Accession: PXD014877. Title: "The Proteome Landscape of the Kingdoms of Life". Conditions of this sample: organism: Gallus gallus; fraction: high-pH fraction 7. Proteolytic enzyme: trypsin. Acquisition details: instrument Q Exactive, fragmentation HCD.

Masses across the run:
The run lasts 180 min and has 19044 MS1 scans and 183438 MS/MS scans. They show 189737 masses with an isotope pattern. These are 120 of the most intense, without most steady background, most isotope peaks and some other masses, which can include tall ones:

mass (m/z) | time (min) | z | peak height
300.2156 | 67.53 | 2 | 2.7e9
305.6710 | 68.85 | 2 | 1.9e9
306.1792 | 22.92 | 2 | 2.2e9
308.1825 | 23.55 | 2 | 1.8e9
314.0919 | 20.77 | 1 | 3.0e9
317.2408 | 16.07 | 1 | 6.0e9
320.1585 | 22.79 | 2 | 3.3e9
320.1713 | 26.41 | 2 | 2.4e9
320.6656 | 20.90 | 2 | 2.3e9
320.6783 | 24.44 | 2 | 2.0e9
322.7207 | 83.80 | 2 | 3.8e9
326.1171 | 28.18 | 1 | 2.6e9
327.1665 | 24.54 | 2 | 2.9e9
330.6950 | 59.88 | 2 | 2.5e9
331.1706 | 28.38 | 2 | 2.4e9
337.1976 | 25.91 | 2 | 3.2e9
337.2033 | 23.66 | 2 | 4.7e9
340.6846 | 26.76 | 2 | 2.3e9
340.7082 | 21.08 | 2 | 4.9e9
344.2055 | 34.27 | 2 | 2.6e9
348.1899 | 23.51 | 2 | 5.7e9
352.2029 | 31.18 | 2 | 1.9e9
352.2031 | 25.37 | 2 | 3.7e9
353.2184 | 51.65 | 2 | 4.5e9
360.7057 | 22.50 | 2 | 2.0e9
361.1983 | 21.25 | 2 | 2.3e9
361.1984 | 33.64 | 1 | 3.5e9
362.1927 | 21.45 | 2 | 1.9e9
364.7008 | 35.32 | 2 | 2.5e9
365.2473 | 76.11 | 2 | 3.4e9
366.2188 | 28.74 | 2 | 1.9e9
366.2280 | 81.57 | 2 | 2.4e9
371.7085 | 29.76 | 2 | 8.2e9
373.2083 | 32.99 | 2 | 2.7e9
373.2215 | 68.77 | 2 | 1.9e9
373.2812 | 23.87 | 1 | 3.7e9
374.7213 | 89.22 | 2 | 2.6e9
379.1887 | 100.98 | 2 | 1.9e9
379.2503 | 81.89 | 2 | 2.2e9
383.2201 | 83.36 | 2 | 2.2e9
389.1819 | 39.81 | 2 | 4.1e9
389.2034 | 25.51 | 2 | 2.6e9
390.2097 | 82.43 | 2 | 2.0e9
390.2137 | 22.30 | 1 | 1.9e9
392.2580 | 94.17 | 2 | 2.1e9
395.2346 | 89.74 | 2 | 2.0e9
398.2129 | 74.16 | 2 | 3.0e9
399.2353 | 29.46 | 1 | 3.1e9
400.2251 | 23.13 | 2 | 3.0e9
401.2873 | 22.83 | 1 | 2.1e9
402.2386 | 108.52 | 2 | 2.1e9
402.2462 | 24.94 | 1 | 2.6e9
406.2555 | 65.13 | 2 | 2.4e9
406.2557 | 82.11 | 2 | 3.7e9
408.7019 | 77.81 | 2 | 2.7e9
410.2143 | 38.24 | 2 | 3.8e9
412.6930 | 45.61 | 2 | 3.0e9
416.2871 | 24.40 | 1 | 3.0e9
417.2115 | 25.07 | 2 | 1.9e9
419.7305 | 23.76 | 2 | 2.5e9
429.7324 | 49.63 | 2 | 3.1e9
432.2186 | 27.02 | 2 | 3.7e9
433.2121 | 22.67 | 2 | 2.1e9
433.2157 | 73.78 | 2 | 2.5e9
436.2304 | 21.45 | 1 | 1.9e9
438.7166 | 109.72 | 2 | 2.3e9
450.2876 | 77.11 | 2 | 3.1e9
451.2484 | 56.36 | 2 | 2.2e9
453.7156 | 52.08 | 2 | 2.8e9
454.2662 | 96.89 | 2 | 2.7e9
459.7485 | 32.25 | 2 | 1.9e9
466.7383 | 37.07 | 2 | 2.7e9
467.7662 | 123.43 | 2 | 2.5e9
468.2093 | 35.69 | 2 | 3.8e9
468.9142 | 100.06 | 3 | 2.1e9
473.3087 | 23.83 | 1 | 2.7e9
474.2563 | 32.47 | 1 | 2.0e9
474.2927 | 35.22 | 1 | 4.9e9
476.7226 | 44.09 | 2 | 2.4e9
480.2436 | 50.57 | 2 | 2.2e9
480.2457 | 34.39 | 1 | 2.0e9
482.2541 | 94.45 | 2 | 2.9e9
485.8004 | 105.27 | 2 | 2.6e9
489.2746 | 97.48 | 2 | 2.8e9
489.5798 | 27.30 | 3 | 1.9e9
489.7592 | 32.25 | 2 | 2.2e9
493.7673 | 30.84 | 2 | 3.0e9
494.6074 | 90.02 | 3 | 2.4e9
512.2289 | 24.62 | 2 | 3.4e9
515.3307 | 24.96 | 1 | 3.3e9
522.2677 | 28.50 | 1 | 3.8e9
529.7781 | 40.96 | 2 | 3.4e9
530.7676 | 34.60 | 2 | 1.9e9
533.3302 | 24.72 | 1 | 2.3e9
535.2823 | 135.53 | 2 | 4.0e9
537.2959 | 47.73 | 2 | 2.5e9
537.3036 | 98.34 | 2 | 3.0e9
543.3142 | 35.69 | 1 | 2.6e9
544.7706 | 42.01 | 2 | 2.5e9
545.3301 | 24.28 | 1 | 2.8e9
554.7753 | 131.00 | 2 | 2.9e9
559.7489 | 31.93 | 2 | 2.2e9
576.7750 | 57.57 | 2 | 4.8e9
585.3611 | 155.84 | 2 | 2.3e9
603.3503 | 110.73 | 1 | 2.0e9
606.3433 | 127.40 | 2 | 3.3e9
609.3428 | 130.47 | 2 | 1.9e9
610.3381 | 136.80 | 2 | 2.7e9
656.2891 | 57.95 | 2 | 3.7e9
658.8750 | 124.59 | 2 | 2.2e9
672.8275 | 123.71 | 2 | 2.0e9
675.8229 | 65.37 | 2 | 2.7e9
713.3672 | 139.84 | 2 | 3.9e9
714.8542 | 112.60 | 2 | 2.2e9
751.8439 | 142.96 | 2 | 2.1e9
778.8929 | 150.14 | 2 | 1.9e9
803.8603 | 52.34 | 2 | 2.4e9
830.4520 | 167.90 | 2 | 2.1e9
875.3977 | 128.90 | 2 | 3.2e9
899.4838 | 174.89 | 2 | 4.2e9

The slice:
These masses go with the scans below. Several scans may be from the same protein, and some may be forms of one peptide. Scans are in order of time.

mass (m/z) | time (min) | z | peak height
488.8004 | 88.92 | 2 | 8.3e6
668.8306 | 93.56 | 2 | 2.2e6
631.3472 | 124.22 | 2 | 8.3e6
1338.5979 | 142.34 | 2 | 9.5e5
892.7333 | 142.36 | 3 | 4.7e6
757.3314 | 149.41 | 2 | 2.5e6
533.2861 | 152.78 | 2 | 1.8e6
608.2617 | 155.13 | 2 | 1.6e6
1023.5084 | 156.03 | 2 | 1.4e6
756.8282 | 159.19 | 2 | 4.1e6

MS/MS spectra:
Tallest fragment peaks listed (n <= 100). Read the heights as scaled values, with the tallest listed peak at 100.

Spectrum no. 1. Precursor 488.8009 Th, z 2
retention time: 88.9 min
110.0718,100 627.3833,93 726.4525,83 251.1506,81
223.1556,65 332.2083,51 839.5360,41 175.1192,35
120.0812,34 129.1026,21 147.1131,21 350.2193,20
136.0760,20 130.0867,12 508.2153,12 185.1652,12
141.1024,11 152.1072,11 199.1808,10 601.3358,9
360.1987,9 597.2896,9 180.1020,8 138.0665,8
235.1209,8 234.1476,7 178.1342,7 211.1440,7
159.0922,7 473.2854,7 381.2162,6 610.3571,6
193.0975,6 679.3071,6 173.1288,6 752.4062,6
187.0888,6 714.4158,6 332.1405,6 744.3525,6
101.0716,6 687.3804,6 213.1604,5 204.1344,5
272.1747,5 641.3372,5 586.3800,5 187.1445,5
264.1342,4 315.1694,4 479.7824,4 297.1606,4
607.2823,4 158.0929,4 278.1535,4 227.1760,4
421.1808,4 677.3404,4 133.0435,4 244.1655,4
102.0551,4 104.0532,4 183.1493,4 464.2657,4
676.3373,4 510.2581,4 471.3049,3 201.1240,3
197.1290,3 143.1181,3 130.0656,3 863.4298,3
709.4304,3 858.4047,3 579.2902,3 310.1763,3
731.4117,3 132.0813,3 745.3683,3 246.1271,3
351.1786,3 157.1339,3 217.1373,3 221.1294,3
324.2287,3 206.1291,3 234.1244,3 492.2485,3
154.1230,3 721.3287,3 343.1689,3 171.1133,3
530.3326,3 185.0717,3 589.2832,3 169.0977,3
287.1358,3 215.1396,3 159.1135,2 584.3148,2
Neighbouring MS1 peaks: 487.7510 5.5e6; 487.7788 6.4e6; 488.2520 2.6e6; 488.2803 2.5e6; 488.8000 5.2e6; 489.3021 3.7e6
Candidates:
1) HLVPLIER, probability 0.98
From: Cytoplasmic FMR1-interacting protein (CYFIP1, E1BW56) (or a close relative)
Peaks accounted for:
175.1192 → y1
530.3326 → y4
627.3833 → y5
726.4525 → y6
839.5360 → y7
251.1506 → b2
350.2193 → b3
158.0929 → y1-NH3
287.1358 → y2-NH3
610.3571 → y5-NH3
709.4304 → y6-NH3
332.2083 → b3-H2O
223.1556 → a2
183.1493 → internal-PL-CO
185.1652 → internal-LV-CO
197.1290 → internal-VP
199.1808 → internal-LI-CO
211.1440 → internal-PL
213.1604 → internal-LV
227.1760 → internal-LI
324.2287 → internal-PLI
102.0551 → immonium E
110.0718 → immonium H

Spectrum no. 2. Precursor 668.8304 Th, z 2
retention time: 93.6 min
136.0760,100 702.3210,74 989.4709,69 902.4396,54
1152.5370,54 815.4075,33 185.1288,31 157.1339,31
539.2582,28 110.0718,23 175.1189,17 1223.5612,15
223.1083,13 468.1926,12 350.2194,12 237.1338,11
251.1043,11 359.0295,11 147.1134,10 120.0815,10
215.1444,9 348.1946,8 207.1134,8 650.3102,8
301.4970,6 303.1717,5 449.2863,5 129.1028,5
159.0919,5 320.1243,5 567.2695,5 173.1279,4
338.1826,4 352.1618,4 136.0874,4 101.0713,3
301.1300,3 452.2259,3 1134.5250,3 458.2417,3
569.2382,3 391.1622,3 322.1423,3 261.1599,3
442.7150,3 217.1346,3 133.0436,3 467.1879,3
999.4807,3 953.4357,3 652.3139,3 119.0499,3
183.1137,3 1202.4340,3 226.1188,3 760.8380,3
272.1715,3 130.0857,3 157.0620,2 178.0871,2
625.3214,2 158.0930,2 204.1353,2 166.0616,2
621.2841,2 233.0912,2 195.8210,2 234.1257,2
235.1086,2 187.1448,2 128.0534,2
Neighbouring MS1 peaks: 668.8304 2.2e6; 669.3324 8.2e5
Candidates:
1) LAYSSIYSNYR, probability 0.99
From: Cytoplasmic FMR1-interacting protein (CYFIP1, E1BW56)
Peaks accounted for:
175.1189 → y1
338.1826 → y2
452.2259 → y3
539.2582 → y4
702.3210 → y5
815.4075 → y6
902.4396 → y7
989.4709 → y8
1152.5370 → y9
1223.5612 → y10
185.1288 → b2
348.1946 → b3
999.4807 → b9
158.0930 → y1-NH3
442.7150 → y7-H2O++
1134.5250 → y9-H2O
157.1339 → a2
207.1134 → internal-AY-CO
223.1083 → internal-YS-CO
233.0912 → internal-YS-H2O
235.1086 → internal-AY
251.1043 → internal-YS
322.1423 → internal-AYS
136.0760 → immonium Y

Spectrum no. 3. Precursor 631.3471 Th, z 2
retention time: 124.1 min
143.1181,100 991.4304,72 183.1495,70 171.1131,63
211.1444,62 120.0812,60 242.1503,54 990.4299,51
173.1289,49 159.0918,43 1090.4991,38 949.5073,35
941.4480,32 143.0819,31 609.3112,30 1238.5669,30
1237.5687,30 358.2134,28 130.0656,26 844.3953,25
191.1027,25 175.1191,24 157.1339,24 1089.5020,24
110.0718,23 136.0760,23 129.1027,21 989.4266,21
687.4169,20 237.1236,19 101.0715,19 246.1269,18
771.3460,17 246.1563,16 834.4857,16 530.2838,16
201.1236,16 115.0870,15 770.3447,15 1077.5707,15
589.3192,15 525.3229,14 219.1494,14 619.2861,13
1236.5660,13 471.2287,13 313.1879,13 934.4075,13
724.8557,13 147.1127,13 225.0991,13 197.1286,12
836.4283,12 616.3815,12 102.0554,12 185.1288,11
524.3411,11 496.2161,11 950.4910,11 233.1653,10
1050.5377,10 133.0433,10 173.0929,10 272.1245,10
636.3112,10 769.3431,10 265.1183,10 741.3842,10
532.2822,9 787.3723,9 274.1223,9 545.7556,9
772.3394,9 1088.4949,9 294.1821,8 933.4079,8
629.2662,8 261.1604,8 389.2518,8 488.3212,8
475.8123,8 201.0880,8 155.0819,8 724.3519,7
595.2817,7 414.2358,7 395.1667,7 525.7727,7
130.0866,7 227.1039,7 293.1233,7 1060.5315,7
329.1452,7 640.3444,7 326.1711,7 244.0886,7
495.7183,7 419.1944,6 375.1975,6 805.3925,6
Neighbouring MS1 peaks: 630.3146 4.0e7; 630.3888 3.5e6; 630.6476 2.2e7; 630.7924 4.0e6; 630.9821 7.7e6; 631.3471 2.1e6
Candidates:
1) ALQDFAQVTLR, probability 0.90
From: Cytoplasmic FMR1-interacting protein (CYFIP1, E1BW56) (or a close relative)
Peaks accounted for:
175.1191 → y1
389.2518 → y3
488.3212 → y4
616.3815 → y5
687.4169 → y6
834.4857 → y7
949.5073 → y8
1077.5707 → y9
185.1288 → b2
313.1879 → b3
530.2838 → y9-H2O++
157.1339 → a2
101.0715 → immonium Q
120.0812 → immonium F

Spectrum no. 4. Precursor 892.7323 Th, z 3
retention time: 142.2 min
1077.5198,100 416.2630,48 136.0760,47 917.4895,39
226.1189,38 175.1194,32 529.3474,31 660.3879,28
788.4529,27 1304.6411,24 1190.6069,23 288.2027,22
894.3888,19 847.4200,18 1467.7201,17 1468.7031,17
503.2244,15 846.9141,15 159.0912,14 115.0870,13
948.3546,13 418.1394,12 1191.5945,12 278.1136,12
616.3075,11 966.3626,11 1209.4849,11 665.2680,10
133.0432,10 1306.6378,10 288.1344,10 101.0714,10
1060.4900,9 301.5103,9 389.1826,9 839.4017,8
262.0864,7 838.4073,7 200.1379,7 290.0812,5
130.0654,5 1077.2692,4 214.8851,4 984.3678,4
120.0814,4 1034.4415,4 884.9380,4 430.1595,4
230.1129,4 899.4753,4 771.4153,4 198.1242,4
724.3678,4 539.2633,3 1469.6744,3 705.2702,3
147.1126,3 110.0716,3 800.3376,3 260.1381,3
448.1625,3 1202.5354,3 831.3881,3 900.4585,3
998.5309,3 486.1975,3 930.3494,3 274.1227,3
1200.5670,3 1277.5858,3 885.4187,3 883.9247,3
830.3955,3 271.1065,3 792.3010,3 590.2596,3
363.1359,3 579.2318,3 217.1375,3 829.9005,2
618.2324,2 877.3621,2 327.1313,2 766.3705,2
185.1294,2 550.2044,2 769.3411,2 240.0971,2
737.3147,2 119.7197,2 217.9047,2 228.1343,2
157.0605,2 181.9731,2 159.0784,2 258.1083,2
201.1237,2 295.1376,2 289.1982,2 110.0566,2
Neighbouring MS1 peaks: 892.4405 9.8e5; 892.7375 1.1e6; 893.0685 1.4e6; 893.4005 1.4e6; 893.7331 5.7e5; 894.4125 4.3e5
Candidates:
1) WTC[Carbamidomethyl]TSSSSSPQYNIC[Carbamidomethyl]EQMIQIR, probability 0.99
From: Cytoplasmic FMR1-interacting protein (CYFIP1, E1BW56)
Peaks accounted for:
175.1194 → y1
288.2027 → y2
416.2630 → y3
529.3474 → y4
660.3879 → y5
788.4529 → y6
917.4895 → y7
1077.5198 → y8
539.2633 → y8++
1190.6069 → y9
1304.6411 → y10
1467.7201 → y11
846.9141 → y13++
288.1344 → b2
448.1625 → b3
984.3678 → b9
1209.4849 → b11
771.4153 → y6-NH3
899.4753 → y7-H2O
900.4585 → y7-NH3
1060.4900 → y8-NH3
838.4073 → y13-NH3++
430.1595 → b3-H2O
618.2324 → b5-H2O
705.2702 → b6-H2O
792.3010 → b7-H2O
966.3626 → b9-H2O
260.1381 → a2
198.1242 → internal-PQ-CO
200.1379 → internal-NI-CO
226.1189 → internal-PQ
228.1343 → internal-NI
230.1129 → internal-EQ-CO
240.0971 → internal-EQ-H2O
258.1083 → internal-EQ
262.0864 → internal-TC[Carbamidomethyl]
274.1227 → internal-IC[Carbamidomethyl]
278.1136 → internal-YN
290.0812 → internal-C[Carbamidomethyl]E
363.1359 → internal-TC[Carbamidomethyl]T
389.1826 → internal-PQY
418.1394 → internal-C[Carbamidomethyl]EQ
503.2244 → internal-PQYN
616.3075 → internal-PQYNI
101.0714 → immonium Q
133.0432 → immonium C(cam)
136.0760 → immonium Y
159.0912 → immonium W
847.4200 → y13++ isotope

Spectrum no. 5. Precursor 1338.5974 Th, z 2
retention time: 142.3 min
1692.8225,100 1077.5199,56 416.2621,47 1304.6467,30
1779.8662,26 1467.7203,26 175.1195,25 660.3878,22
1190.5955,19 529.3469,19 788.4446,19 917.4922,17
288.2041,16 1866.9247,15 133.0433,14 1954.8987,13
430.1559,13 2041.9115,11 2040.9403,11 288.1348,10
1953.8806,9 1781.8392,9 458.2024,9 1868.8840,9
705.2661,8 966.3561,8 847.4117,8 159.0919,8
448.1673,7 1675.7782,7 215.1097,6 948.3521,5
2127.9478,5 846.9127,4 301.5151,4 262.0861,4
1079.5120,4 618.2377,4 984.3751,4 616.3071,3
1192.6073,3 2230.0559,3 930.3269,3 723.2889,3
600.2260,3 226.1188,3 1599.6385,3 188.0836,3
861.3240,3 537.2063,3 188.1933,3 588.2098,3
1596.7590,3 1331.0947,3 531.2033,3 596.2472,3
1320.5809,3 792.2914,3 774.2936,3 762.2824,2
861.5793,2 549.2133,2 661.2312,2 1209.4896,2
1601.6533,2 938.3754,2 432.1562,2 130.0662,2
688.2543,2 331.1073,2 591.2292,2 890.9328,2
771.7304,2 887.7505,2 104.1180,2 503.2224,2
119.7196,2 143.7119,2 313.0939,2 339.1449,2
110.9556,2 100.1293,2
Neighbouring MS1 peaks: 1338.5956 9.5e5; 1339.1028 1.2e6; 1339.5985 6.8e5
Same neutral mass as scan 4, at another charge and at about the same time. The peaks in common include scan 4's y5, y6, y7, y8, y9, y10, y11 and y13++.
Candidates:
1) WTC[Carbamidomethyl]TSSSSSPQYNIC[Carbamidomethyl]EQMIQIR, probability 0.99
From: Cytoplasmic FMR1-interacting protein (CYFIP1, E1BW56)
Peaks accounted for:
175.1195 → y1
288.2041 → y2
416.2621 → y3
529.3469 → y4
660.3878 → y5
788.4446 → y6
917.4922 → y7
1077.5199 → y8
1190.5955 → y9
1304.6467 → y10
1467.7203 → y11
1692.8225 → y13
846.9127 → y13++
1779.8662 → y14
2040.9403 → y17
288.1348 → b2
448.1673 → b3
549.2133 → b4
984.3751 → b9
1209.4896 → b11
1675.7782 → y13-NH3
430.1559 → b3-H2O
531.2033 → b4-H2O
618.2377 → b5-H2O
705.2661 → b6-H2O
792.2914 → b7-H2O
966.3561 → b9-H2O
226.1188 → internal-PQ
262.0861 → internal-TC[Carbamidomethyl]
503.2224 → internal-PQYN
616.3071 → internal-PQYNI
133.0433 → immonium C(cam)
159.0919 → immonium W
847.4117 → y13++ isotope

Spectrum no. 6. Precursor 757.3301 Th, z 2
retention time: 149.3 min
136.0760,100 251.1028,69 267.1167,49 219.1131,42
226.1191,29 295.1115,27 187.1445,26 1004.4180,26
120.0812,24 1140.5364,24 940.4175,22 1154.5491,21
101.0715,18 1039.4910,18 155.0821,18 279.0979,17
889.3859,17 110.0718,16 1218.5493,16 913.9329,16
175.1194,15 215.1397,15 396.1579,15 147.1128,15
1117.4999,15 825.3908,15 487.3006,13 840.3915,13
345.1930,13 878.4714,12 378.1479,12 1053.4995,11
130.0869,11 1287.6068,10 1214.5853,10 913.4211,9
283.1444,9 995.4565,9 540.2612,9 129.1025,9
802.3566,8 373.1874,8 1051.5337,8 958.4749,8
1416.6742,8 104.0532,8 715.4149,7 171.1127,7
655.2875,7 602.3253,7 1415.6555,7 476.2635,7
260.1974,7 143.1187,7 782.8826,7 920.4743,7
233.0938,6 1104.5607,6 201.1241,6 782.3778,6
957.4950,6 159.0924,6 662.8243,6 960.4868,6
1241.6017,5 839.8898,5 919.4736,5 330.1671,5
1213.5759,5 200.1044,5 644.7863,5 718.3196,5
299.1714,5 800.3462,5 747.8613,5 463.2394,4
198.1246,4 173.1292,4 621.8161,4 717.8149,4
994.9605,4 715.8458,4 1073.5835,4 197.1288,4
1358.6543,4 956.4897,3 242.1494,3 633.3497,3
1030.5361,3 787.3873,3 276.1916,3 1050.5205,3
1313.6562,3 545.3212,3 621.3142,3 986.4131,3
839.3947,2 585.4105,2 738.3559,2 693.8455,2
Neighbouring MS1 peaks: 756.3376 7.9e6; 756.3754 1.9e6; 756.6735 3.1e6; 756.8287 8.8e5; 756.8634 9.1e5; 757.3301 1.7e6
Candidates:
1) YMTLDSFDAM[Oxidation]FR via the M+1 peak, probability 0.99
From: Cytoplasmic FMR1-interacting protein (CYFIP1, E1BW56)
Peaks accounted for:
175.1194 → y1
540.2612 → y4
655.2875 → y5
802.3566 → y6
889.3859 → y7
1004.4180 → y8
1117.4999 → y9
1218.5493 → y10
295.1115 → b2
396.1579 → b3
476.2635 → y4-CH4SO
738.3559 → y6-CH4SO
825.3908 → y7-CH4SO
940.4175 → y8-CH4SO
986.4131 → y8-H2O
1053.4995 → y9-CH4SO
1154.5491 → y10-CH4SO
378.1479 → b3-H2O
267.1167 → a2
330.1671 → internal-TLD
104.0532 → immonium M
120.0812 → immonium F
136.0760 → immonium Y

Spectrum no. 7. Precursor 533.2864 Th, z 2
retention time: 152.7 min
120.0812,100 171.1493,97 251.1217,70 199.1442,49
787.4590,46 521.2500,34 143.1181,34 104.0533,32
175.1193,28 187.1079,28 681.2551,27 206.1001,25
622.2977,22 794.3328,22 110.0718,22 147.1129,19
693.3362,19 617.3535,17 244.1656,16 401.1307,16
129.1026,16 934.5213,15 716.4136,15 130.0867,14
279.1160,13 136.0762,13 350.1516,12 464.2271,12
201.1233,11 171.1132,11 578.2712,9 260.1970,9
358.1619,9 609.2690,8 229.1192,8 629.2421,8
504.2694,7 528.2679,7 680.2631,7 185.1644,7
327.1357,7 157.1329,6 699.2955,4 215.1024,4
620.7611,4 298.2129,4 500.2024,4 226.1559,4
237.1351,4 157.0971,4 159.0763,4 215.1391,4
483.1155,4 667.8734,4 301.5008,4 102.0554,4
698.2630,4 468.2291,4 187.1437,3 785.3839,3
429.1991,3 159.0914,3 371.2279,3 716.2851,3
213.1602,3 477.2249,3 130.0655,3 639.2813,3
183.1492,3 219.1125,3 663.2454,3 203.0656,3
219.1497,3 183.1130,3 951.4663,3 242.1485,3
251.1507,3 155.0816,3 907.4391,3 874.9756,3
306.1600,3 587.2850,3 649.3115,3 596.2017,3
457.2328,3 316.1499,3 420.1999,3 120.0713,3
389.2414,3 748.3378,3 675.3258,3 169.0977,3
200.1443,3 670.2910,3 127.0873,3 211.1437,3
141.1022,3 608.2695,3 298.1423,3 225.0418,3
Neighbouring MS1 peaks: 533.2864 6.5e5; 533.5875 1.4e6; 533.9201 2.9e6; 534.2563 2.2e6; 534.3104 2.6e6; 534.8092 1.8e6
Candidates:
1) MFAVLDELK, probability 0.99
From: Cytoplasmic FMR1-interacting protein (CYFIP1, E1BW56) (or a close relative)
Peaks accounted for:
147.1129 → y1
260.1970 → y2
389.2414 → y3
504.2694 → y4
617.3535 → y5
716.4136 → y6
787.4590 → y7
934.5213 → y8
279.1160 → b2
350.1516 → b3
129.1026 → y1-H2O
130.0867 → y1-NH3
371.2279 → y3-H2O
251.1217 → a2
358.1619 → internal-LDE
457.2328 → internal-VLDE
102.0554 → immonium E
104.0533 → immonium M
120.0812 → immonium F

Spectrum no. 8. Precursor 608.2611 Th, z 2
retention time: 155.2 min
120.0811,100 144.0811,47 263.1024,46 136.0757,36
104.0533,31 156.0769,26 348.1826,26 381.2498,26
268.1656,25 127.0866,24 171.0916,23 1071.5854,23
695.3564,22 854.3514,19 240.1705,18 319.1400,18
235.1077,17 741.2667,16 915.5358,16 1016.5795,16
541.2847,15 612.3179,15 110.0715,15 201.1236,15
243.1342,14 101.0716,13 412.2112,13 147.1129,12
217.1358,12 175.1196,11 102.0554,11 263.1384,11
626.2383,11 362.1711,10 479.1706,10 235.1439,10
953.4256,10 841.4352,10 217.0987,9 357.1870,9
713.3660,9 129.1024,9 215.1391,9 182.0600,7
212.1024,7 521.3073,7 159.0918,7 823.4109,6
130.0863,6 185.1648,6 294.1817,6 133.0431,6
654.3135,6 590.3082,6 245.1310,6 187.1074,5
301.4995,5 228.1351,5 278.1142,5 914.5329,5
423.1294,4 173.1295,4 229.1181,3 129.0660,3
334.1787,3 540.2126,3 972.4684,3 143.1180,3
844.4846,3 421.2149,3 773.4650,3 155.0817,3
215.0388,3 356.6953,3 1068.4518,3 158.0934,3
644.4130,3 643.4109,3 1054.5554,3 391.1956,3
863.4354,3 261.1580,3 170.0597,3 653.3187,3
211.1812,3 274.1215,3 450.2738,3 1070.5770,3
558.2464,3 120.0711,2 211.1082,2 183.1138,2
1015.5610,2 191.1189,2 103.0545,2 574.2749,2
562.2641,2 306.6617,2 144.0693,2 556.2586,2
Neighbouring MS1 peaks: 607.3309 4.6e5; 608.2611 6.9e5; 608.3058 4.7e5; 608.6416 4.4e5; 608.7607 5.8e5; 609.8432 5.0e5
Candidates:
1) FDVLDFC[Carbamidomethyl]YH, probability 0.99
From: Cytoplasmic FMR1-interacting protein (CYFIP1, E1BW56)
Peaks accounted for:
156.0769 → y1
319.1400 → y2
479.1706 → y3
626.2383 → y4
741.2667 → y5
854.3514 → y6
953.4256 → y7
1068.4518 → y8
263.1024 → b2
362.1711 → b3
235.1077 → a2
334.1787 → a3
110.0715 → immonium H
120.0811 → immonium F
133.0431 → immonium C(cam)
136.0757 → immonium Y

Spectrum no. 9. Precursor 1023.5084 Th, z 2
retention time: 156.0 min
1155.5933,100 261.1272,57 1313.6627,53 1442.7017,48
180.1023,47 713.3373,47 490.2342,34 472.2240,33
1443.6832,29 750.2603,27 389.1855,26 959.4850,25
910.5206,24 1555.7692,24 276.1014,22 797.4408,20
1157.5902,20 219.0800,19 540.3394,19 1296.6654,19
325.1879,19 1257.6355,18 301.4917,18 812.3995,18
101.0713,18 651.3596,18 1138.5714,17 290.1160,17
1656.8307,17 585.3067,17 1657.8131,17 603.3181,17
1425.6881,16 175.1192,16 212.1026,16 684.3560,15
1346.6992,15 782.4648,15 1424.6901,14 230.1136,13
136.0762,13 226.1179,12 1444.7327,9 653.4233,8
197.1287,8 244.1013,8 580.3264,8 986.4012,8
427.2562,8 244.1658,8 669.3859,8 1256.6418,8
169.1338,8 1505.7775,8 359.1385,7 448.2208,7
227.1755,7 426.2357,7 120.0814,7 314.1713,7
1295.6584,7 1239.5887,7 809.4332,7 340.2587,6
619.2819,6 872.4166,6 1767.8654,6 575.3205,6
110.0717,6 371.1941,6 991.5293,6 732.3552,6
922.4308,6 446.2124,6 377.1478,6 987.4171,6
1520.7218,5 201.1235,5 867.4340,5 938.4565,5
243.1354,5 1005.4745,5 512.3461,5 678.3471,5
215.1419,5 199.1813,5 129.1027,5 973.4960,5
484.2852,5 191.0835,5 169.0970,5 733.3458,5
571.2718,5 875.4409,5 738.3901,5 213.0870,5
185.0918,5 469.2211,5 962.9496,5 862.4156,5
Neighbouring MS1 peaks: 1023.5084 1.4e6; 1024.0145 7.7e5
Candidates:
1) LEPEVTKLMNFMYFQR, probability 0.95
From: Cytoplasmic FMR1-interacting protein (CYFIP1, E1BW56)
Peaks accounted for:
175.1192 → y1
1005.4745 → y7
243.1354 → b2
469.2211 → b4
797.4408 → b7
910.5206 → b8
1155.5933 → b10
872.4166 → b14++
1138.5714 → b10-NH3
215.1419 → a2
101.0713 → immonium Q
120.0814 → immonium F
136.0762 → immonium Y

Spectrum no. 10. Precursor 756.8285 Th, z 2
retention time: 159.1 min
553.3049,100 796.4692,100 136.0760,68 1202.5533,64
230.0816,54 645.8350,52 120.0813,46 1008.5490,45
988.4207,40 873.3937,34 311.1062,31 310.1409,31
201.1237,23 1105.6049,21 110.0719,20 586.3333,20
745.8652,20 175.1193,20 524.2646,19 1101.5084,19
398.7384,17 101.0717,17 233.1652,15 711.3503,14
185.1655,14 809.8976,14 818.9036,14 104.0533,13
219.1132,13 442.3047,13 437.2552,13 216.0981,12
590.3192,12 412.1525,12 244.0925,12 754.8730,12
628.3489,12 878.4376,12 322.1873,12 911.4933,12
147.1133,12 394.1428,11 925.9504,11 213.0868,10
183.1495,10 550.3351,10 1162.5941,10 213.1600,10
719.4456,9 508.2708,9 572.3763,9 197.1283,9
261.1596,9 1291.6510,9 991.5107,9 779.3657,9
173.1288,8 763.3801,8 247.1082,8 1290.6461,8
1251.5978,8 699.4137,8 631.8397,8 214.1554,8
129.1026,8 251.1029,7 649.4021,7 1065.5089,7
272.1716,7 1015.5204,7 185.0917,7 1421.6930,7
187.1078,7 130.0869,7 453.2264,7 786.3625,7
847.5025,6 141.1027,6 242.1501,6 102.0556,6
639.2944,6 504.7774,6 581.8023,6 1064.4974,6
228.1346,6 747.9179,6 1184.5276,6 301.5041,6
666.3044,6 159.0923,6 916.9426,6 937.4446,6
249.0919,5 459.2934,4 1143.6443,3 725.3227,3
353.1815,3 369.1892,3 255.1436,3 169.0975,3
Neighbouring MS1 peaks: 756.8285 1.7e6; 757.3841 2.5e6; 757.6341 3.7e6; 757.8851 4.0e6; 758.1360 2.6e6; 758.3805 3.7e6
Candidates:
1) YM[Oxidation]TLDSFDAMFR, probability 0.99
From: Cytoplasmic FMR1-interacting protein (CYFIP1, E1BW56)
Peaks accounted for:
175.1193 → y1
322.1873 → y2
453.2264 → y3
524.2646 → y4
639.2944 → y5
786.3625 → y6
873.3937 → y7
988.4207 → y8
1101.5084 → y9
1202.5533 → y10
311.1062 → b2
412.1525 → b3
247.1082 → b2-CH4SO
394.1428 → b3-H2O
104.0533 → immonium M
120.0813 → immonium F
136.0760 → immonium Y

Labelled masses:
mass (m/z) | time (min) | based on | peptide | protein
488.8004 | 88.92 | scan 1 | HLVPLIER | CYFIP1 (or a close relative)
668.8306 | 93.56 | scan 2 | LAYSSIYSNYR | CYFIP1
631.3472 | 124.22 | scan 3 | ALQDFAQVTLR | CYFIP1 (or a close relative)
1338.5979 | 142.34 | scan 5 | WTC[Carbamidomethyl]TSSSSSPQYNIC[Carbamidomethyl]EQMIQIR | CYFIP1
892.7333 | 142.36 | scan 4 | WTC[Carbamidomethyl]TSSSSSPQYNIC[Carbamidomethyl]EQMIQIR | CYFIP1
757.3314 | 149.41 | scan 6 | YMTLDSFDAM[Oxidation]FR via the M+1 peak | CYFIP1
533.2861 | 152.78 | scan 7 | MFAVLDELK | CYFIP1 (or a close relative)
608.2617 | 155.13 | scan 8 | FDVLDFC[Carbamidomethyl]YH | CYFIP1
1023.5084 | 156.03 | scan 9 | LEPEVTKLMNFMYFQR | CYFIP1
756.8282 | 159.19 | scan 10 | YM[Oxidation]TLDSFDAMFR | CYFIP1

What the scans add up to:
- Scans 1, 2, 3, 4, 5, 6, 7, 8, 9 and 10: 8 peptides of Cytoplasmic FMR1-interacting protein (CYFIP1, E1BW56). These scans cover residues 115-130, 167-175, 332-353, 483-493, 815-826, 896-906, 1058-1065 and 1174-1182 of its 1253 residues. 3 of the peptides could also come from a close relative.